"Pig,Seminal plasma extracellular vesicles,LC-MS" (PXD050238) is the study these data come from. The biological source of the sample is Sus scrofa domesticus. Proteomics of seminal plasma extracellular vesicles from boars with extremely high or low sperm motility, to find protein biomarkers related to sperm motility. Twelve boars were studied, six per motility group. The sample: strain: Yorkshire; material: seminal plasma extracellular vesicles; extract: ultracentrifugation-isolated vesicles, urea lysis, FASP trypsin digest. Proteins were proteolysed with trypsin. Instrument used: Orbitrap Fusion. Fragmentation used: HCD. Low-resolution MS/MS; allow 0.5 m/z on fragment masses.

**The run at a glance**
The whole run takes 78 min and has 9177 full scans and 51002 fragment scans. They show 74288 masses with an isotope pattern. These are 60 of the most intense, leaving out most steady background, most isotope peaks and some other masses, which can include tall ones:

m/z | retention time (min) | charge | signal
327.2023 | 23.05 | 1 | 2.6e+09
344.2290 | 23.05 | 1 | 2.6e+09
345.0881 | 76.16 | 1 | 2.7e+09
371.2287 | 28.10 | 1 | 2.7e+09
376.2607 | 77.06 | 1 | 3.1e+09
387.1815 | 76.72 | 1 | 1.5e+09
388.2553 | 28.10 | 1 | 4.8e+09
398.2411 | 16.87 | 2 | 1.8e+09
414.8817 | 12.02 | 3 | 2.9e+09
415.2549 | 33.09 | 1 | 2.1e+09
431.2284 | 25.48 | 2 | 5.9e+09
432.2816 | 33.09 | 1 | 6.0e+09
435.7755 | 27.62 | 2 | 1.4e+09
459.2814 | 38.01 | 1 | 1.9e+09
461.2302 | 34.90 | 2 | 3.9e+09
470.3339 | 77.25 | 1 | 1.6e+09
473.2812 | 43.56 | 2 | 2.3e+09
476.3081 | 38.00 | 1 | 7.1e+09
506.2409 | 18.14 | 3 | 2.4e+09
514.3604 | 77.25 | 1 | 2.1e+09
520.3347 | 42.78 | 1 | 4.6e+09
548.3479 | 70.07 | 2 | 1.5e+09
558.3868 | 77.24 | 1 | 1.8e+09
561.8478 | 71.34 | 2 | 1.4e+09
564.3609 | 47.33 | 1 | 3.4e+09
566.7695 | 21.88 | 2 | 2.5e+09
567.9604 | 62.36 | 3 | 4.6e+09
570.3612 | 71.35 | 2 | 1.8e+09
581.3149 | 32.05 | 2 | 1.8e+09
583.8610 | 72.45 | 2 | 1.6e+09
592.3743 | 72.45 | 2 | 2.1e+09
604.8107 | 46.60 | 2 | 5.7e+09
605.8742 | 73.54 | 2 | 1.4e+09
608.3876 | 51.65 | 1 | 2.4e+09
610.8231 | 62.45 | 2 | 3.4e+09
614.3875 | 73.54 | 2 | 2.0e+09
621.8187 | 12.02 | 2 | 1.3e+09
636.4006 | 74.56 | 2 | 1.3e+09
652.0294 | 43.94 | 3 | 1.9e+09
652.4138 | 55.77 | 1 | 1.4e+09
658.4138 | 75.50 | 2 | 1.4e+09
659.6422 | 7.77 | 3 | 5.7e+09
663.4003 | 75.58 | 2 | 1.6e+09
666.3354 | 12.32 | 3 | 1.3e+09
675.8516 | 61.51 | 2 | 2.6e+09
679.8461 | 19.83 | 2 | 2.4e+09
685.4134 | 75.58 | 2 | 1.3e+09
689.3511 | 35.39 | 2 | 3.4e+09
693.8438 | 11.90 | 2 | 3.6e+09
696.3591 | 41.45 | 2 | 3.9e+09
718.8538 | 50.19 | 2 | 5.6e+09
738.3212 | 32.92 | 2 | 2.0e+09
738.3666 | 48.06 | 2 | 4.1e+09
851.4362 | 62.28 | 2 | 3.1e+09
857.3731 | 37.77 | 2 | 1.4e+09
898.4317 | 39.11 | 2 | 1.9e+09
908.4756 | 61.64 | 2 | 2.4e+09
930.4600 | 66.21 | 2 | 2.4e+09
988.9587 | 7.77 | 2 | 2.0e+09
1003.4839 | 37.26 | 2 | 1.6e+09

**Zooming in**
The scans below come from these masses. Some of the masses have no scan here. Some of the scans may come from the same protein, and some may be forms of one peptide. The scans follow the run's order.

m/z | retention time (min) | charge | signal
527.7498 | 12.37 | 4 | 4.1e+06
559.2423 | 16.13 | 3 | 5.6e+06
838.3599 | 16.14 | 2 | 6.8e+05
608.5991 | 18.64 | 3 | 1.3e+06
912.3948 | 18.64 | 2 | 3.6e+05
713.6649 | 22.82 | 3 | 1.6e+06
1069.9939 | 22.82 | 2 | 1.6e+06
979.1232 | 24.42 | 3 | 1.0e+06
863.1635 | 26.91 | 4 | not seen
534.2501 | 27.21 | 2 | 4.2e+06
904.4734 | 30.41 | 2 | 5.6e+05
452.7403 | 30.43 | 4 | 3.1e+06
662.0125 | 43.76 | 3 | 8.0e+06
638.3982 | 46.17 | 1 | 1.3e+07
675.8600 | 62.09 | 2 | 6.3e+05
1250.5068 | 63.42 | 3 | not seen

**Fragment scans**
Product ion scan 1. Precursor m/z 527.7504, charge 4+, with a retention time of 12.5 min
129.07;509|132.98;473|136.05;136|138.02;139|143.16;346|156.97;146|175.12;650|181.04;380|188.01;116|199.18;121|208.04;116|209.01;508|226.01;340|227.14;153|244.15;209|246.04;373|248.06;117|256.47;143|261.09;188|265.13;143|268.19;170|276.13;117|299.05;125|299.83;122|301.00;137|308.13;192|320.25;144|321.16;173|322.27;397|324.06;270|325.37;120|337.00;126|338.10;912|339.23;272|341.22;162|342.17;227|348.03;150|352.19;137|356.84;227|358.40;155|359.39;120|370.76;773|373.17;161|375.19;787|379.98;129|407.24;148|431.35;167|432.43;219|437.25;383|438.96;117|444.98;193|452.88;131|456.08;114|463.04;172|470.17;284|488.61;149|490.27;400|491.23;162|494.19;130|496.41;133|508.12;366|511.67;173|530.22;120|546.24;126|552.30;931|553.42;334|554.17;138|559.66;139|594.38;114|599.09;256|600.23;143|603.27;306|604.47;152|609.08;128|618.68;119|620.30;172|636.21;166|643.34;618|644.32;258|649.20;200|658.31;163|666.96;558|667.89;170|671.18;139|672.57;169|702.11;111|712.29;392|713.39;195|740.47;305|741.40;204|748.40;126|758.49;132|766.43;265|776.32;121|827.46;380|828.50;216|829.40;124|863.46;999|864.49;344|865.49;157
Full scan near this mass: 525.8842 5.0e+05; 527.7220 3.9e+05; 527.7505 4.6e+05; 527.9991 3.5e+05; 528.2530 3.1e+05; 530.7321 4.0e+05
Peptide call: KREDC[Carbamidomethyl]SPEDKPYIDEAR
Estimated probability: 99%
From: Carboxymethylenebutenolidase homolog (A0A8D1QRX3)
Interpreted peaks:
136.05,Y immonium
143.16,b2 2+
175.12,y1
246.04,y2
265.13,b4 2+
268.19,b2-NH3
375.19,y3
437.25,b7 2+
490.27,y4
491.23,y4 M+1
496.41,y8 2+
603.27,y5
666.96,y11 2+
766.43,y6
776.32,b6
863.46,y7
864.49,y7 M+1

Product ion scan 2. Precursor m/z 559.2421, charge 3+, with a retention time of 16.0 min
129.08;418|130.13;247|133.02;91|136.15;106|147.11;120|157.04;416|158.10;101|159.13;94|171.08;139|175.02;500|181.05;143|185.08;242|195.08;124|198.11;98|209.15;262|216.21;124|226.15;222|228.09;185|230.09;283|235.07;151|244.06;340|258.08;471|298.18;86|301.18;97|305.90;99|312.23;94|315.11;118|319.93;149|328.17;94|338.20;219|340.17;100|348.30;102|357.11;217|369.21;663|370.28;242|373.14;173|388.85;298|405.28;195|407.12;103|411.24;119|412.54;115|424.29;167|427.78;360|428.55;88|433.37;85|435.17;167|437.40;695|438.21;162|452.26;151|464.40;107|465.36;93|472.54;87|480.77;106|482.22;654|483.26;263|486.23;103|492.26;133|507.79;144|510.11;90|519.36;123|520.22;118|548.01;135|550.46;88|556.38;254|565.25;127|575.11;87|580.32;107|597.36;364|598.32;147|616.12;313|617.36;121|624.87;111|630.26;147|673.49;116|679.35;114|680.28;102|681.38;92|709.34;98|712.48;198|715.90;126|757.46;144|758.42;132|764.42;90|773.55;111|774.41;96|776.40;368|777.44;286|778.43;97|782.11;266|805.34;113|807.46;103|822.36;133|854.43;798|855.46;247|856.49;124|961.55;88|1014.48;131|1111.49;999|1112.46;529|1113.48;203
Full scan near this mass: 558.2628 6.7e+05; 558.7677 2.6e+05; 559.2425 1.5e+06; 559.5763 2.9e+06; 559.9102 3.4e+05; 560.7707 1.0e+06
Peptide call: [Acetyl]-ANEAHPC[Carbamidomethyl]PC[Carbamidomethyl]DIGHR
Estimated probability: 99%
From: Carboxymethylenebutenolidase homolog (A0A8D1QRX3)
Interpreted peaks:
157.04,y1-H2O or y2 2+
175.02,y1
228.09,b2
312.23,y2
340.17,b3-NH3
357.11,b3
369.21,y3
427.78,y7 2+
482.22,y4
483.26,y4 M+1
507.79,y8 2+
556.38,y9 2+
565.25,b5
580.32,y5-NH3
597.36,y5
598.32,y5 M+1
624.87,y10 2+
757.46,y6
782.11,y13 2+
822.36,b7
854.43,y7
855.46,y7 M+1
1014.48,y8
1111.49,y9
1112.46,y9 M+1

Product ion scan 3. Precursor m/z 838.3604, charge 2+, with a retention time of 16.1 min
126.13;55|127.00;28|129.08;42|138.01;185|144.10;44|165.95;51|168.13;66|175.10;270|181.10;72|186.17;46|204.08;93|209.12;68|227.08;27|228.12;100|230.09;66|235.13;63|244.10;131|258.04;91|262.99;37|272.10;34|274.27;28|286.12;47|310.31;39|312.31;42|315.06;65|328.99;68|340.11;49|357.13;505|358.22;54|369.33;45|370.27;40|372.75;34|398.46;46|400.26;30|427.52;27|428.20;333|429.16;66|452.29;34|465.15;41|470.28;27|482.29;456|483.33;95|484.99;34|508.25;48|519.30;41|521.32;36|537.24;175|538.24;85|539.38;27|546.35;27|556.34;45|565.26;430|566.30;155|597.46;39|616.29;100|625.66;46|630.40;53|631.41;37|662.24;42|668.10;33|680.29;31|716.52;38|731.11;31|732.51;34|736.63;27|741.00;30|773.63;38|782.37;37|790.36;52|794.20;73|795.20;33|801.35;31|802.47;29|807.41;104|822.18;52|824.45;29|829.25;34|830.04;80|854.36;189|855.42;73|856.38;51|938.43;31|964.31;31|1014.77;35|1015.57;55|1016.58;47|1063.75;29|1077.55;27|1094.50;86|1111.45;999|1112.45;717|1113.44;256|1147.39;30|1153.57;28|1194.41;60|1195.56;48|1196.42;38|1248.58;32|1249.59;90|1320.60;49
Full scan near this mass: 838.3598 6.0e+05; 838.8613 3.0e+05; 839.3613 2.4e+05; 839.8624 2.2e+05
The same neutral mass as scan 2, in a different charge state and at about the same time. The peaks in common include scan 2's b3, b5, y1, y2, y3, y4, y7 and y9.
Peptide call: [Acetyl]-ANEAHPC[Carbamidomethyl]PC[Carbamidomethyl]DIGHR
Estimated probability: 99%
From: Carboxymethylenebutenolidase homolog (A0A8D1QRX3)
Interpreted peaks:
175.10,y1
228.12,b2
312.31,y2
340.11,b3-NH3
357.13,b3
358.22,b3 M+1
369.33,y3
400.26,a4
428.20,b4
429.16,b4 M+1
482.29,y4
483.33,y4 M+1
537.24,a5
565.26,b5
566.30,b5 M+1
662.24,b6
854.36,y7
855.42,y7 M+1
1094.50,y9-NH3
1111.45,y9
1112.45,y9 M+1
1194.41,b10
1195.56,b10 M+1
1248.58,y10

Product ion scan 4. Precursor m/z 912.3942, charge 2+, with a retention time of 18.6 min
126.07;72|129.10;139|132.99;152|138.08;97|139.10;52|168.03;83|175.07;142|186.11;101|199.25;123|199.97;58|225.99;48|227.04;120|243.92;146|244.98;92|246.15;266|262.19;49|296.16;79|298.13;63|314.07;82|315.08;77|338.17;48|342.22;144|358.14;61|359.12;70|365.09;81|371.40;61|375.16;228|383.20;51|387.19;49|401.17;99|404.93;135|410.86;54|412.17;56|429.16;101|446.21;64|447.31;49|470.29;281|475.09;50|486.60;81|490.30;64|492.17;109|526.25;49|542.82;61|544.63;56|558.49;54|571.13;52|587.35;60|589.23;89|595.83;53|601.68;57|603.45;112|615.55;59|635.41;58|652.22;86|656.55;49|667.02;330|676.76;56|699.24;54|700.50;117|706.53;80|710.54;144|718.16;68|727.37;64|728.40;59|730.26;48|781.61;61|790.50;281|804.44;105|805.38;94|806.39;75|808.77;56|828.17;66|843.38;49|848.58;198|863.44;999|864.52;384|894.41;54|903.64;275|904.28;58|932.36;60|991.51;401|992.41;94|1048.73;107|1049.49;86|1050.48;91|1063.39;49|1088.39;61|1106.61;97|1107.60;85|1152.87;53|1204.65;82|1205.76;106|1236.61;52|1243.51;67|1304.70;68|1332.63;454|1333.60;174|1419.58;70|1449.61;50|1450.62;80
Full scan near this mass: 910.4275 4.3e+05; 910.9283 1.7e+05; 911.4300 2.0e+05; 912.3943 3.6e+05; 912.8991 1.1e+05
Relative to scan 1, this peptide measures about 284.20 Da lighter. Shared peaks include scan 1's y1, y2, y3, y4, y5, y7 and y11 2+. Moved by the same mass: scan 1's b6 to 492.17 (b4 here).
Peptide call: EDC[Carbamidomethyl]SPEDKPYIDEAR
Estimated probability: 99%
From: Carboxymethylenebutenolidase homolog (A0A8D1QRX3)
Interpreted peaks:
175.07,y1
227.04,b2-H2O
246.15,y2
358.14,y3-NH3
375.16,y3
387.19,b3-H2O
490.30,y4
492.17,b4
571.13,b5-H2O
589.23,b5
603.45,y5
667.02,y11 2+
710.54,y12 2+
718.16,b6
790.50,y13 2+
863.44,y7
864.52,y7 M+1
903.64,p-H2O 2+
991.51,y8
992.41,y8 M+1
1106.61,y9
1107.60,y9 M+1
1332.63,y11
1333.60,y11 M+1
1419.58,y12
1449.61,b12

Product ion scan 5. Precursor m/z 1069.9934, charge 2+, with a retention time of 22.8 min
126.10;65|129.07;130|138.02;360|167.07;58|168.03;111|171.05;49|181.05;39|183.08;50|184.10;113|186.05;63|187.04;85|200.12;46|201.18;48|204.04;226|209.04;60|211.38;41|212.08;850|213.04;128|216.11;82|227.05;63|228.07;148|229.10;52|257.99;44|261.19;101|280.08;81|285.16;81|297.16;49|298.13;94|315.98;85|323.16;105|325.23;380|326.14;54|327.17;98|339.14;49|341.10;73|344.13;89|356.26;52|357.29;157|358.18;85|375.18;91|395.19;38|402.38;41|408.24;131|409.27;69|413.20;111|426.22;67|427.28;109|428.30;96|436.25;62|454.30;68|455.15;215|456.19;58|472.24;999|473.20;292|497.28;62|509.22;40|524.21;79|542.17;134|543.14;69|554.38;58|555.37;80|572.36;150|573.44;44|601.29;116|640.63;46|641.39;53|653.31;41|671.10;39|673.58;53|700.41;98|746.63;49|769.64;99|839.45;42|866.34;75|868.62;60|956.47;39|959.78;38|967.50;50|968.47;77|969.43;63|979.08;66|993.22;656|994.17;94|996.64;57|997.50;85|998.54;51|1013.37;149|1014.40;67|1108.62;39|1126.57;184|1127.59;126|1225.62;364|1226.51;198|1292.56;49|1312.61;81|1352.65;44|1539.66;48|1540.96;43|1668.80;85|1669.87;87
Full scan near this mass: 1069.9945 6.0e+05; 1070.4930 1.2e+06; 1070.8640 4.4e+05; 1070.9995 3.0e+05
Peptide call: VAGESQKPAEEPEGEEPNLE
Estimated probability: 99%
From: CHD9 neighbor (CHD9NB, A0A8W4FNA7)
Interpreted peaks:
171.05,b2
200.12,a3
228.07,b3
261.19,y2
339.14,b4-H2O
357.29,b4
375.18,y3
426.22,b5-H2O
454.30,y4-H2O
455.15,y4-NH3
456.19,y4-NH3 M+1
472.24,y4
473.20,y4 M+1
554.38,b6-H2O
555.37,b6-NH3
572.36,b6
573.44,b6 M+1
601.29,y5
700.41,b7
868.62,b9
956.47,y17 2+
997.50,b10
998.54,b10 M+1
1013.37,y9
1014.40,y9 M+1
1108.62,b11-H2O
1126.57,b11
1127.59,b11 M+1
1352.65,b13

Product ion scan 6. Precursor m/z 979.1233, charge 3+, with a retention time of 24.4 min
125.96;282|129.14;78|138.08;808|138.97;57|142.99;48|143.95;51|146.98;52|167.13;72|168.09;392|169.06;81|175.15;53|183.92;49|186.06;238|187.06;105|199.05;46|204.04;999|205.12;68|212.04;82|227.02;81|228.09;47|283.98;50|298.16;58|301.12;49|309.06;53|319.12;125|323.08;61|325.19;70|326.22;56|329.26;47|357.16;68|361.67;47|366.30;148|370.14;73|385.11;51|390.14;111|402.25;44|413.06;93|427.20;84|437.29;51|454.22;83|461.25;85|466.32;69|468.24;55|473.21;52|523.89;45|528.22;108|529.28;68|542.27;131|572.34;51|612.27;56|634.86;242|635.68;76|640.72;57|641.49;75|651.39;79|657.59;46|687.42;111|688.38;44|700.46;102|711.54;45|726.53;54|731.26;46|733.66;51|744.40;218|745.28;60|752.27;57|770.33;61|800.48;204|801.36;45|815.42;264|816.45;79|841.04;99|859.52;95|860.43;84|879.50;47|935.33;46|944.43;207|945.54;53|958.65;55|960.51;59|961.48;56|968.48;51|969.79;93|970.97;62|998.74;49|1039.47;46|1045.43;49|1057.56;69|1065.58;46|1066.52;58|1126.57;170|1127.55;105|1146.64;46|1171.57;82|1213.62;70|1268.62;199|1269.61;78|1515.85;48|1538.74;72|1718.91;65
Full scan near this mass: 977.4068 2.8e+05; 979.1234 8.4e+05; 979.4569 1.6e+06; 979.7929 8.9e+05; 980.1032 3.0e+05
Compared with scan 5, this peptide measures about 796.38 Da heavier. Recurring here: that scan's b4, b7 and b11. Moved by the same mass: scan 5's y2 to 1057.56 (y11 here), y3 to 1171.57 (y12 here), y4 to 1268.62 (y13 here).
Peptide call: VAGESQKPAEEPEGEEPNLEAGPEAADGK
Estimated probability: 99%
From: CHD9 neighbor (CHD9NB, A0A8W4FNA7)
Interpreted peaks:
129.14,y1-H2O
186.06,y2-H2O
204.04,y2
301.12,y3-H2O
319.12,y3
357.16,b4
390.14,y4
427.20,b5-NH3
461.25,y5
612.27,b12 2+
634.86,y13 2+
687.42,y7
688.38,y7 M+1
700.46,b7
744.40,y8
745.28,y8 M+1
815.42,y9
816.45,y9 M+1
944.43,y10
945.54,y10 M+1
969.79,y19 2+
1039.47,y11-H2O
1057.56,y11
1126.57,b11
1127.55,b11 M+1
1171.57,y12
1268.62,y13
1269.61,y13 M+1
1538.74,b15

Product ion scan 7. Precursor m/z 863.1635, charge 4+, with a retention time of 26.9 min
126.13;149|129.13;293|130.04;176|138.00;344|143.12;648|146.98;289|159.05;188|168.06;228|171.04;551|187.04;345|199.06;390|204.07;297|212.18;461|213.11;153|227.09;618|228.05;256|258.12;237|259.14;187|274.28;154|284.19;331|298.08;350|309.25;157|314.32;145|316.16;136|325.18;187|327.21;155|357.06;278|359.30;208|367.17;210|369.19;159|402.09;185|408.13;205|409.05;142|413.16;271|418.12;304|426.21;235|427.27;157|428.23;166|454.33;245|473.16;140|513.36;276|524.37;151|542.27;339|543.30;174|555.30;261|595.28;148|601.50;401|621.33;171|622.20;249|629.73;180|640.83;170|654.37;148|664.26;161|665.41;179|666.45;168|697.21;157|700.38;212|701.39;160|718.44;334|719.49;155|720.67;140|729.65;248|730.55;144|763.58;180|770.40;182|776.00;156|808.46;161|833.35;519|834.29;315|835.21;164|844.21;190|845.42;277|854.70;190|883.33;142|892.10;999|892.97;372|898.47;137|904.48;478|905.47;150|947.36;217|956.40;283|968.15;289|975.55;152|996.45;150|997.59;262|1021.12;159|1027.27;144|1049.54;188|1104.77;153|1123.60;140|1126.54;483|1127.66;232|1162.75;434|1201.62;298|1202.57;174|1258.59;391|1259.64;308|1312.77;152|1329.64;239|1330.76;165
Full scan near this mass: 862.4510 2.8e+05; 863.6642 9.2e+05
Compared with scan 6, the neutral mass is about 514.28 Da heavier. The peaks in common include that scan's b11. Shifted by that mass: scan 6's y2 to 718.44 (y7 here), y3 to 833.35 (y8 here), y4 to 904.48 (y9 here), y5 to 975.55 (y10 here), y7 to 1201.62 (y12 here).
Peptide call: VAGESQKPAEEPEGEEPNLEAGPEAADGKDASLK
Estimated probability: 99%
From: CHD9 neighbor (CHD9NB, A0A8W4FNA7)
Interpreted peaks:
129.13,y1-H2O
143.12,a2
146.98,y1
171.04,b2
418.12,y4
426.21,b5-H2O
601.50,y12 2+
665.41,y14 2+
700.38,b7 or y7-H2O
718.44,y7
719.49,y7 M+1
833.35,y8
834.29,y8 M+1
892.10,y18 2+
904.48,y9
905.47,y9 M+1
956.40,y19 2+
975.55,y10
996.45,b19 2+
1021.12,y20 2+
1049.54,y21 2+
1126.54,b11
1127.66,b11 M+1
1162.75,y23 2+
1201.62,y12
1202.57,y12 M+1
1258.59,y13
1259.64,y13 M+1
1329.64,y14
1330.76,y14 M+1

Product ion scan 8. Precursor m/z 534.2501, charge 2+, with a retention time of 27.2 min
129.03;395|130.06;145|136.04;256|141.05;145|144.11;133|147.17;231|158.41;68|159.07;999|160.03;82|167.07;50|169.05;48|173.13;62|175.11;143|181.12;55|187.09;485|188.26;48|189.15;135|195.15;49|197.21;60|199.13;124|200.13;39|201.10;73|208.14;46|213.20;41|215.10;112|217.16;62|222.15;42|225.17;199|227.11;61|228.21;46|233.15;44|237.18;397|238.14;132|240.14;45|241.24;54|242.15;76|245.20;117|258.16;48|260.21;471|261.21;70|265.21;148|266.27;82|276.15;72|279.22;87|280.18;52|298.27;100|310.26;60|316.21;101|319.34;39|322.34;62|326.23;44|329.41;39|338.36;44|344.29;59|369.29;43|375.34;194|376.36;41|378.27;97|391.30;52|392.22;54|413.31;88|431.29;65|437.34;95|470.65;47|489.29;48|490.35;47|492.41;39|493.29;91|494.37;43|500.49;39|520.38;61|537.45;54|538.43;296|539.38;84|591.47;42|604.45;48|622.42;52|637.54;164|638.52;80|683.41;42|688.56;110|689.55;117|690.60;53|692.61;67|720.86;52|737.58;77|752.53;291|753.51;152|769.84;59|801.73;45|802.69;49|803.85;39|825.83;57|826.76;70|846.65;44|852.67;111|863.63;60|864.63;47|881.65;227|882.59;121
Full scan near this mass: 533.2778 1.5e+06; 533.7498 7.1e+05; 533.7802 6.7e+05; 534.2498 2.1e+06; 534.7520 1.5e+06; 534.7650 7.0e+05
Peptide call: DAEDVYDLK
Estimated probability: 99%
From: Carboxymethylenebutenolidase homolog (A0A8D1QRX3)
Interpreted peaks:
129.03,y1-H2O
136.04,Y immonium
147.17,y1
159.07,a2
187.09,b2
260.21,y2
298.27,b3-H2O
316.21,b3
375.34,y3
376.36,y3 M+1
413.31,b4-H2O
431.29,b4
520.38,y4-H2O
538.43,y4
539.38,y4 M+1
637.54,y5
638.52,y5 M+1
752.53,y6
753.51,y6 M+1
881.65,y7
882.59,y7 M+1

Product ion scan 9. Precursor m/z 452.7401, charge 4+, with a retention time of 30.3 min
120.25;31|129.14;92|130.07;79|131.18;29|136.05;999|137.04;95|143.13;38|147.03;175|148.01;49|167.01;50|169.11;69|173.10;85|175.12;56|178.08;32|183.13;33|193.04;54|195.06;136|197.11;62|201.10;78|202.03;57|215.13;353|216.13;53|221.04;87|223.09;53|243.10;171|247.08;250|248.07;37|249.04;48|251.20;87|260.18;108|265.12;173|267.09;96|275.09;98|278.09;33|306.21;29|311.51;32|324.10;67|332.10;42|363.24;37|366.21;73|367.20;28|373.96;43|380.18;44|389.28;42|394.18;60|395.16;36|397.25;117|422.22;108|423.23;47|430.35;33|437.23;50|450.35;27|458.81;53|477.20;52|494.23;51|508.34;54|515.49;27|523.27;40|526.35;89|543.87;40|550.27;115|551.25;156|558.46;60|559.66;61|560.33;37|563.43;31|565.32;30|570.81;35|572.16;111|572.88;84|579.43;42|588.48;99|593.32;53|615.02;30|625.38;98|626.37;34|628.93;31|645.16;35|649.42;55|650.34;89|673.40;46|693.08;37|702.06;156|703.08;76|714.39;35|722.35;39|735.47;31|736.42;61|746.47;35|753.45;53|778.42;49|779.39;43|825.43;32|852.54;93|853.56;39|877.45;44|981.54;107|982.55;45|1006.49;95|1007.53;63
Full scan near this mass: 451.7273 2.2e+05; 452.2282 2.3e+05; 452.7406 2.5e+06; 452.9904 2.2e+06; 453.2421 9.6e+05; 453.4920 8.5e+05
Peptide call: IEYGGLGHEVQVEHIK
Estimated probability: 99%
From: Carboxymethylenebutenolidase homolog (A0A8D1QRX3)
Interpreted peaks:
129.14,y1-H2O
136.05,Y immonium
147.03,y1
215.13,a2
243.10,b2
260.18,y2
397.25,y3
526.35,y4
551.25,y9-NH3 2+ or y9-H2O 2+
588.48,y10 2+
625.38,y5
626.37,y5 M+1
702.06,y13 2+
736.42,y6-NH3
753.45,y6
852.54,y7
853.56,y7 M+1
981.54,y8
982.55,y8 M+1

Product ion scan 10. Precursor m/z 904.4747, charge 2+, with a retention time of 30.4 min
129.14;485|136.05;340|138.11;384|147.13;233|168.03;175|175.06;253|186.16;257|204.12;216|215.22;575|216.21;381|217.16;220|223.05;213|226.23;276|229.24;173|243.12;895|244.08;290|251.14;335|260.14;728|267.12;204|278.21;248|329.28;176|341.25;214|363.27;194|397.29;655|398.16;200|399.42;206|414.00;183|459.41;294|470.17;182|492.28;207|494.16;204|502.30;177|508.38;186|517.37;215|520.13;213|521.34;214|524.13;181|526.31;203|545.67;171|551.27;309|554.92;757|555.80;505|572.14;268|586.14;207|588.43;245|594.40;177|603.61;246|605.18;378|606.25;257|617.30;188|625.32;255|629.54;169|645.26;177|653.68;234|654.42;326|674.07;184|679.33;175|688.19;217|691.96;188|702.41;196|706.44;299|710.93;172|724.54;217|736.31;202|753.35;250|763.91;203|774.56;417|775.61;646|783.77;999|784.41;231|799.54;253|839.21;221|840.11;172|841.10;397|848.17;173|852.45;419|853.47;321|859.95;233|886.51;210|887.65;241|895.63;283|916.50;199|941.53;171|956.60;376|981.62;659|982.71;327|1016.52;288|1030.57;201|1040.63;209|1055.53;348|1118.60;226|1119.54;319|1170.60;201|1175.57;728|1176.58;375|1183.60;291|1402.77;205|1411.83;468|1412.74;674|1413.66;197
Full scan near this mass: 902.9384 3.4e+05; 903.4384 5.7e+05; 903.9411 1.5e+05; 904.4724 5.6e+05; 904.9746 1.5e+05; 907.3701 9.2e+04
Same neutral mass as scan 9, at another charge and at about the same time. Recurring here: scan 9's y2, y3, y4, y5, y6, y7, y8 and y10 2+.
Peptide call: IEYGGLGHEVQVEHIK
Estimated probability: 99%
From: Carboxymethylenebutenolidase homolog (A0A8D1QRX3)
Interpreted peaks:
129.14,y1-H2O
136.05,Y immonium
147.13,y1
215.22,a2
243.12,b2
260.14,y2
397.29,y3
398.16,y3 M+1
492.28,a5
502.30,b5-H2O
508.38,y4-H2O
520.13,b5
526.31,y4
588.43,y10 2+
625.32,y5
753.35,y6
783.77,y14 2+
848.17,y15 2+
852.45,y7
895.63,p-H2O 2+
956.60,b9
981.62,y8
982.71,y8 M+1
1055.53,b10
1118.60,y9
1175.57,y10
1176.58,y10 M+1
1183.60,b11
1402.77,y13
1411.83,b13

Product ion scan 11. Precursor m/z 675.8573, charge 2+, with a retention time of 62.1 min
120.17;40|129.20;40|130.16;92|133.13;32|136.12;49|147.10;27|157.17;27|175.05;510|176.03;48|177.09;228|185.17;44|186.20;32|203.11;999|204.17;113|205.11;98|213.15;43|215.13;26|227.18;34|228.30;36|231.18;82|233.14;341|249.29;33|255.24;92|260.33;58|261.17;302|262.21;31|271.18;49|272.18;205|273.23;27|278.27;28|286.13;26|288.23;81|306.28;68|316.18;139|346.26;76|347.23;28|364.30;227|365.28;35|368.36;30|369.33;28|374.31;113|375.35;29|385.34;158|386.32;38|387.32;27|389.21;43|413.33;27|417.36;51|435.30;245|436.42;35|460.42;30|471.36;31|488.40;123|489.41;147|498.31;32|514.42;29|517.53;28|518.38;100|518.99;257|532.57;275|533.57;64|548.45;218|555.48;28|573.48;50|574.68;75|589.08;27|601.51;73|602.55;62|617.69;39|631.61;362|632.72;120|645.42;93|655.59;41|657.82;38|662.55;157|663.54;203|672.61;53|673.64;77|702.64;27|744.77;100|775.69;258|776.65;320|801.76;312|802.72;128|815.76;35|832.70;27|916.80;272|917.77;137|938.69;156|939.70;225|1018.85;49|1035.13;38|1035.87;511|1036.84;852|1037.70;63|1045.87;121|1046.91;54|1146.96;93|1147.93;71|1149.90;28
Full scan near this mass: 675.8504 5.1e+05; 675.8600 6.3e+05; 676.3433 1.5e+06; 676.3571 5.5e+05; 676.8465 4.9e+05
Peptide call: GFTEDGIVFLPR
Estimated probability: 99%
From: Prostaglandin-H2 D-isomerase (PTGDS, Q29095)
Interpreted peaks:
120.17,F immonium
157.17,y1-H2O
175.05,y1
177.09,a2
255.24,y2-NH3
272.18,y2
278.27,a3
288.23,b3-H2O
306.28,b3
368.36,y3-NH3
385.34,y3
386.32,y3 M+1
417.36,b4-H2O
435.30,b4
436.42,b4 M+1
532.57,y4
533.57,y4 M+1
631.61,y5
632.72,y5 M+1
744.77,y6
801.76,y7
802.72,y7 M+1
916.80,y8
917.77,y8 M+1
1045.87,y9
1046.91,y9 M+1
1146.96,y10
1147.93,y10 M+1

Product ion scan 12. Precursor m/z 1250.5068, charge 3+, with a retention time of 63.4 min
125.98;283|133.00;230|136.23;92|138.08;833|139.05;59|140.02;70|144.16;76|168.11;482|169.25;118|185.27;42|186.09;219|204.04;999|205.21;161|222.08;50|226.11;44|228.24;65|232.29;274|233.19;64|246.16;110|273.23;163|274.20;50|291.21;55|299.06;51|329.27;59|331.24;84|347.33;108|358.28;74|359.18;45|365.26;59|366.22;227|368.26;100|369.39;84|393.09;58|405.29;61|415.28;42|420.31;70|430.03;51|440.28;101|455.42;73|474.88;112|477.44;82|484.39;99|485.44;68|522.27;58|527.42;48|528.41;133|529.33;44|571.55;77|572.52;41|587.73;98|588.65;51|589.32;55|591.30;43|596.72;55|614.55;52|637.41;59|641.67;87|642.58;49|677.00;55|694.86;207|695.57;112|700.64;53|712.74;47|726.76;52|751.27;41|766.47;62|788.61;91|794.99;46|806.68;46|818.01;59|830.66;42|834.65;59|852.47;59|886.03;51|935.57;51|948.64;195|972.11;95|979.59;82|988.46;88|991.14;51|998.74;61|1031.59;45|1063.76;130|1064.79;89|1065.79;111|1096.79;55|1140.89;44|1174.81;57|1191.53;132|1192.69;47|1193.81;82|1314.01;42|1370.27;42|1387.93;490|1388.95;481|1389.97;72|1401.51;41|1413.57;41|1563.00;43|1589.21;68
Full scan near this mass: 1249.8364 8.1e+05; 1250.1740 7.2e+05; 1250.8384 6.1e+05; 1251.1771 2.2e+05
Peptide call: unknown

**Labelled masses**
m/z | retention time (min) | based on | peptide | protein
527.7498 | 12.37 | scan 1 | KREDC[Carbamidomethyl]SPEDKPYIDEAR | Carboxymethylenebutenolidase homolog (A0A8D1QRX3)
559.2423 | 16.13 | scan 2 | [Acetyl]-ANEAHPC[Carbamidomethyl]PC[Carbamidomethyl]DIGHR | Carboxymethylenebutenolidase homolog (A0A8D1QRX3)
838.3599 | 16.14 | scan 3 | [Acetyl]-ANEAHPC[Carbamidomethyl]PC[Carbamidomethyl]DIGHR | Carboxymethylenebutenolidase homolog (A0A8D1QRX3)
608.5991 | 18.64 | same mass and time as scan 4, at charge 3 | EDC[Carbamidomethyl]SPEDKPYIDEAR | Carboxymethylenebutenolidase homolog (A0A8D1QRX3)
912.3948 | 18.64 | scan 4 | EDC[Carbamidomethyl]SPEDKPYIDEAR | Carboxymethylenebutenolidase homolog (A0A8D1QRX3)
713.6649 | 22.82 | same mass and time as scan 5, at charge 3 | VAGESQKPAEEPEGEEPNLE | CHD9NB
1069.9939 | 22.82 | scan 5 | VAGESQKPAEEPEGEEPNLE | CHD9NB
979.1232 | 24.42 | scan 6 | VAGESQKPAEEPEGEEPNLEAGPEAADGK | CHD9NB
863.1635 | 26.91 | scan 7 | VAGESQKPAEEPEGEEPNLEAGPEAADGKDASLK | CHD9NB
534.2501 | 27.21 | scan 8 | DAEDVYDLK | Carboxymethylenebutenolidase homolog (A0A8D1QRX3)
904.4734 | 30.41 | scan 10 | IEYGGLGHEVQVEHIK | Carboxymethylenebutenolidase homolog (A0A8D1QRX3)
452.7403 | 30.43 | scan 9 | IEYGGLGHEVQVEHIK | Carboxymethylenebutenolidase homolog (A0A8D1QRX3)
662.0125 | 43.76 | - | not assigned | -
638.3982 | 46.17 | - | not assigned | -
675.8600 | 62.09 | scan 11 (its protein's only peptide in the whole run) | GFTEDGIVFLPR | PTGDS (rests on one peptide)
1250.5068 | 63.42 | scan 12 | not assigned | -

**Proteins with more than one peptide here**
- Scans 1, 2, 3, 4, 8, 9 and 10: 5 peptides of Carboxymethylenebutenolidase homolog (A0A8D1QRX3). These scans cover residues 2-31, 161-169 and 219-235 of its 246 residues.
- Scans 5, 6 and 7: 3 peptides of CHD9 neighbor (CHD9NB, A0A8W4FNA7). These scans cover residues 11-44 of its 52 residues.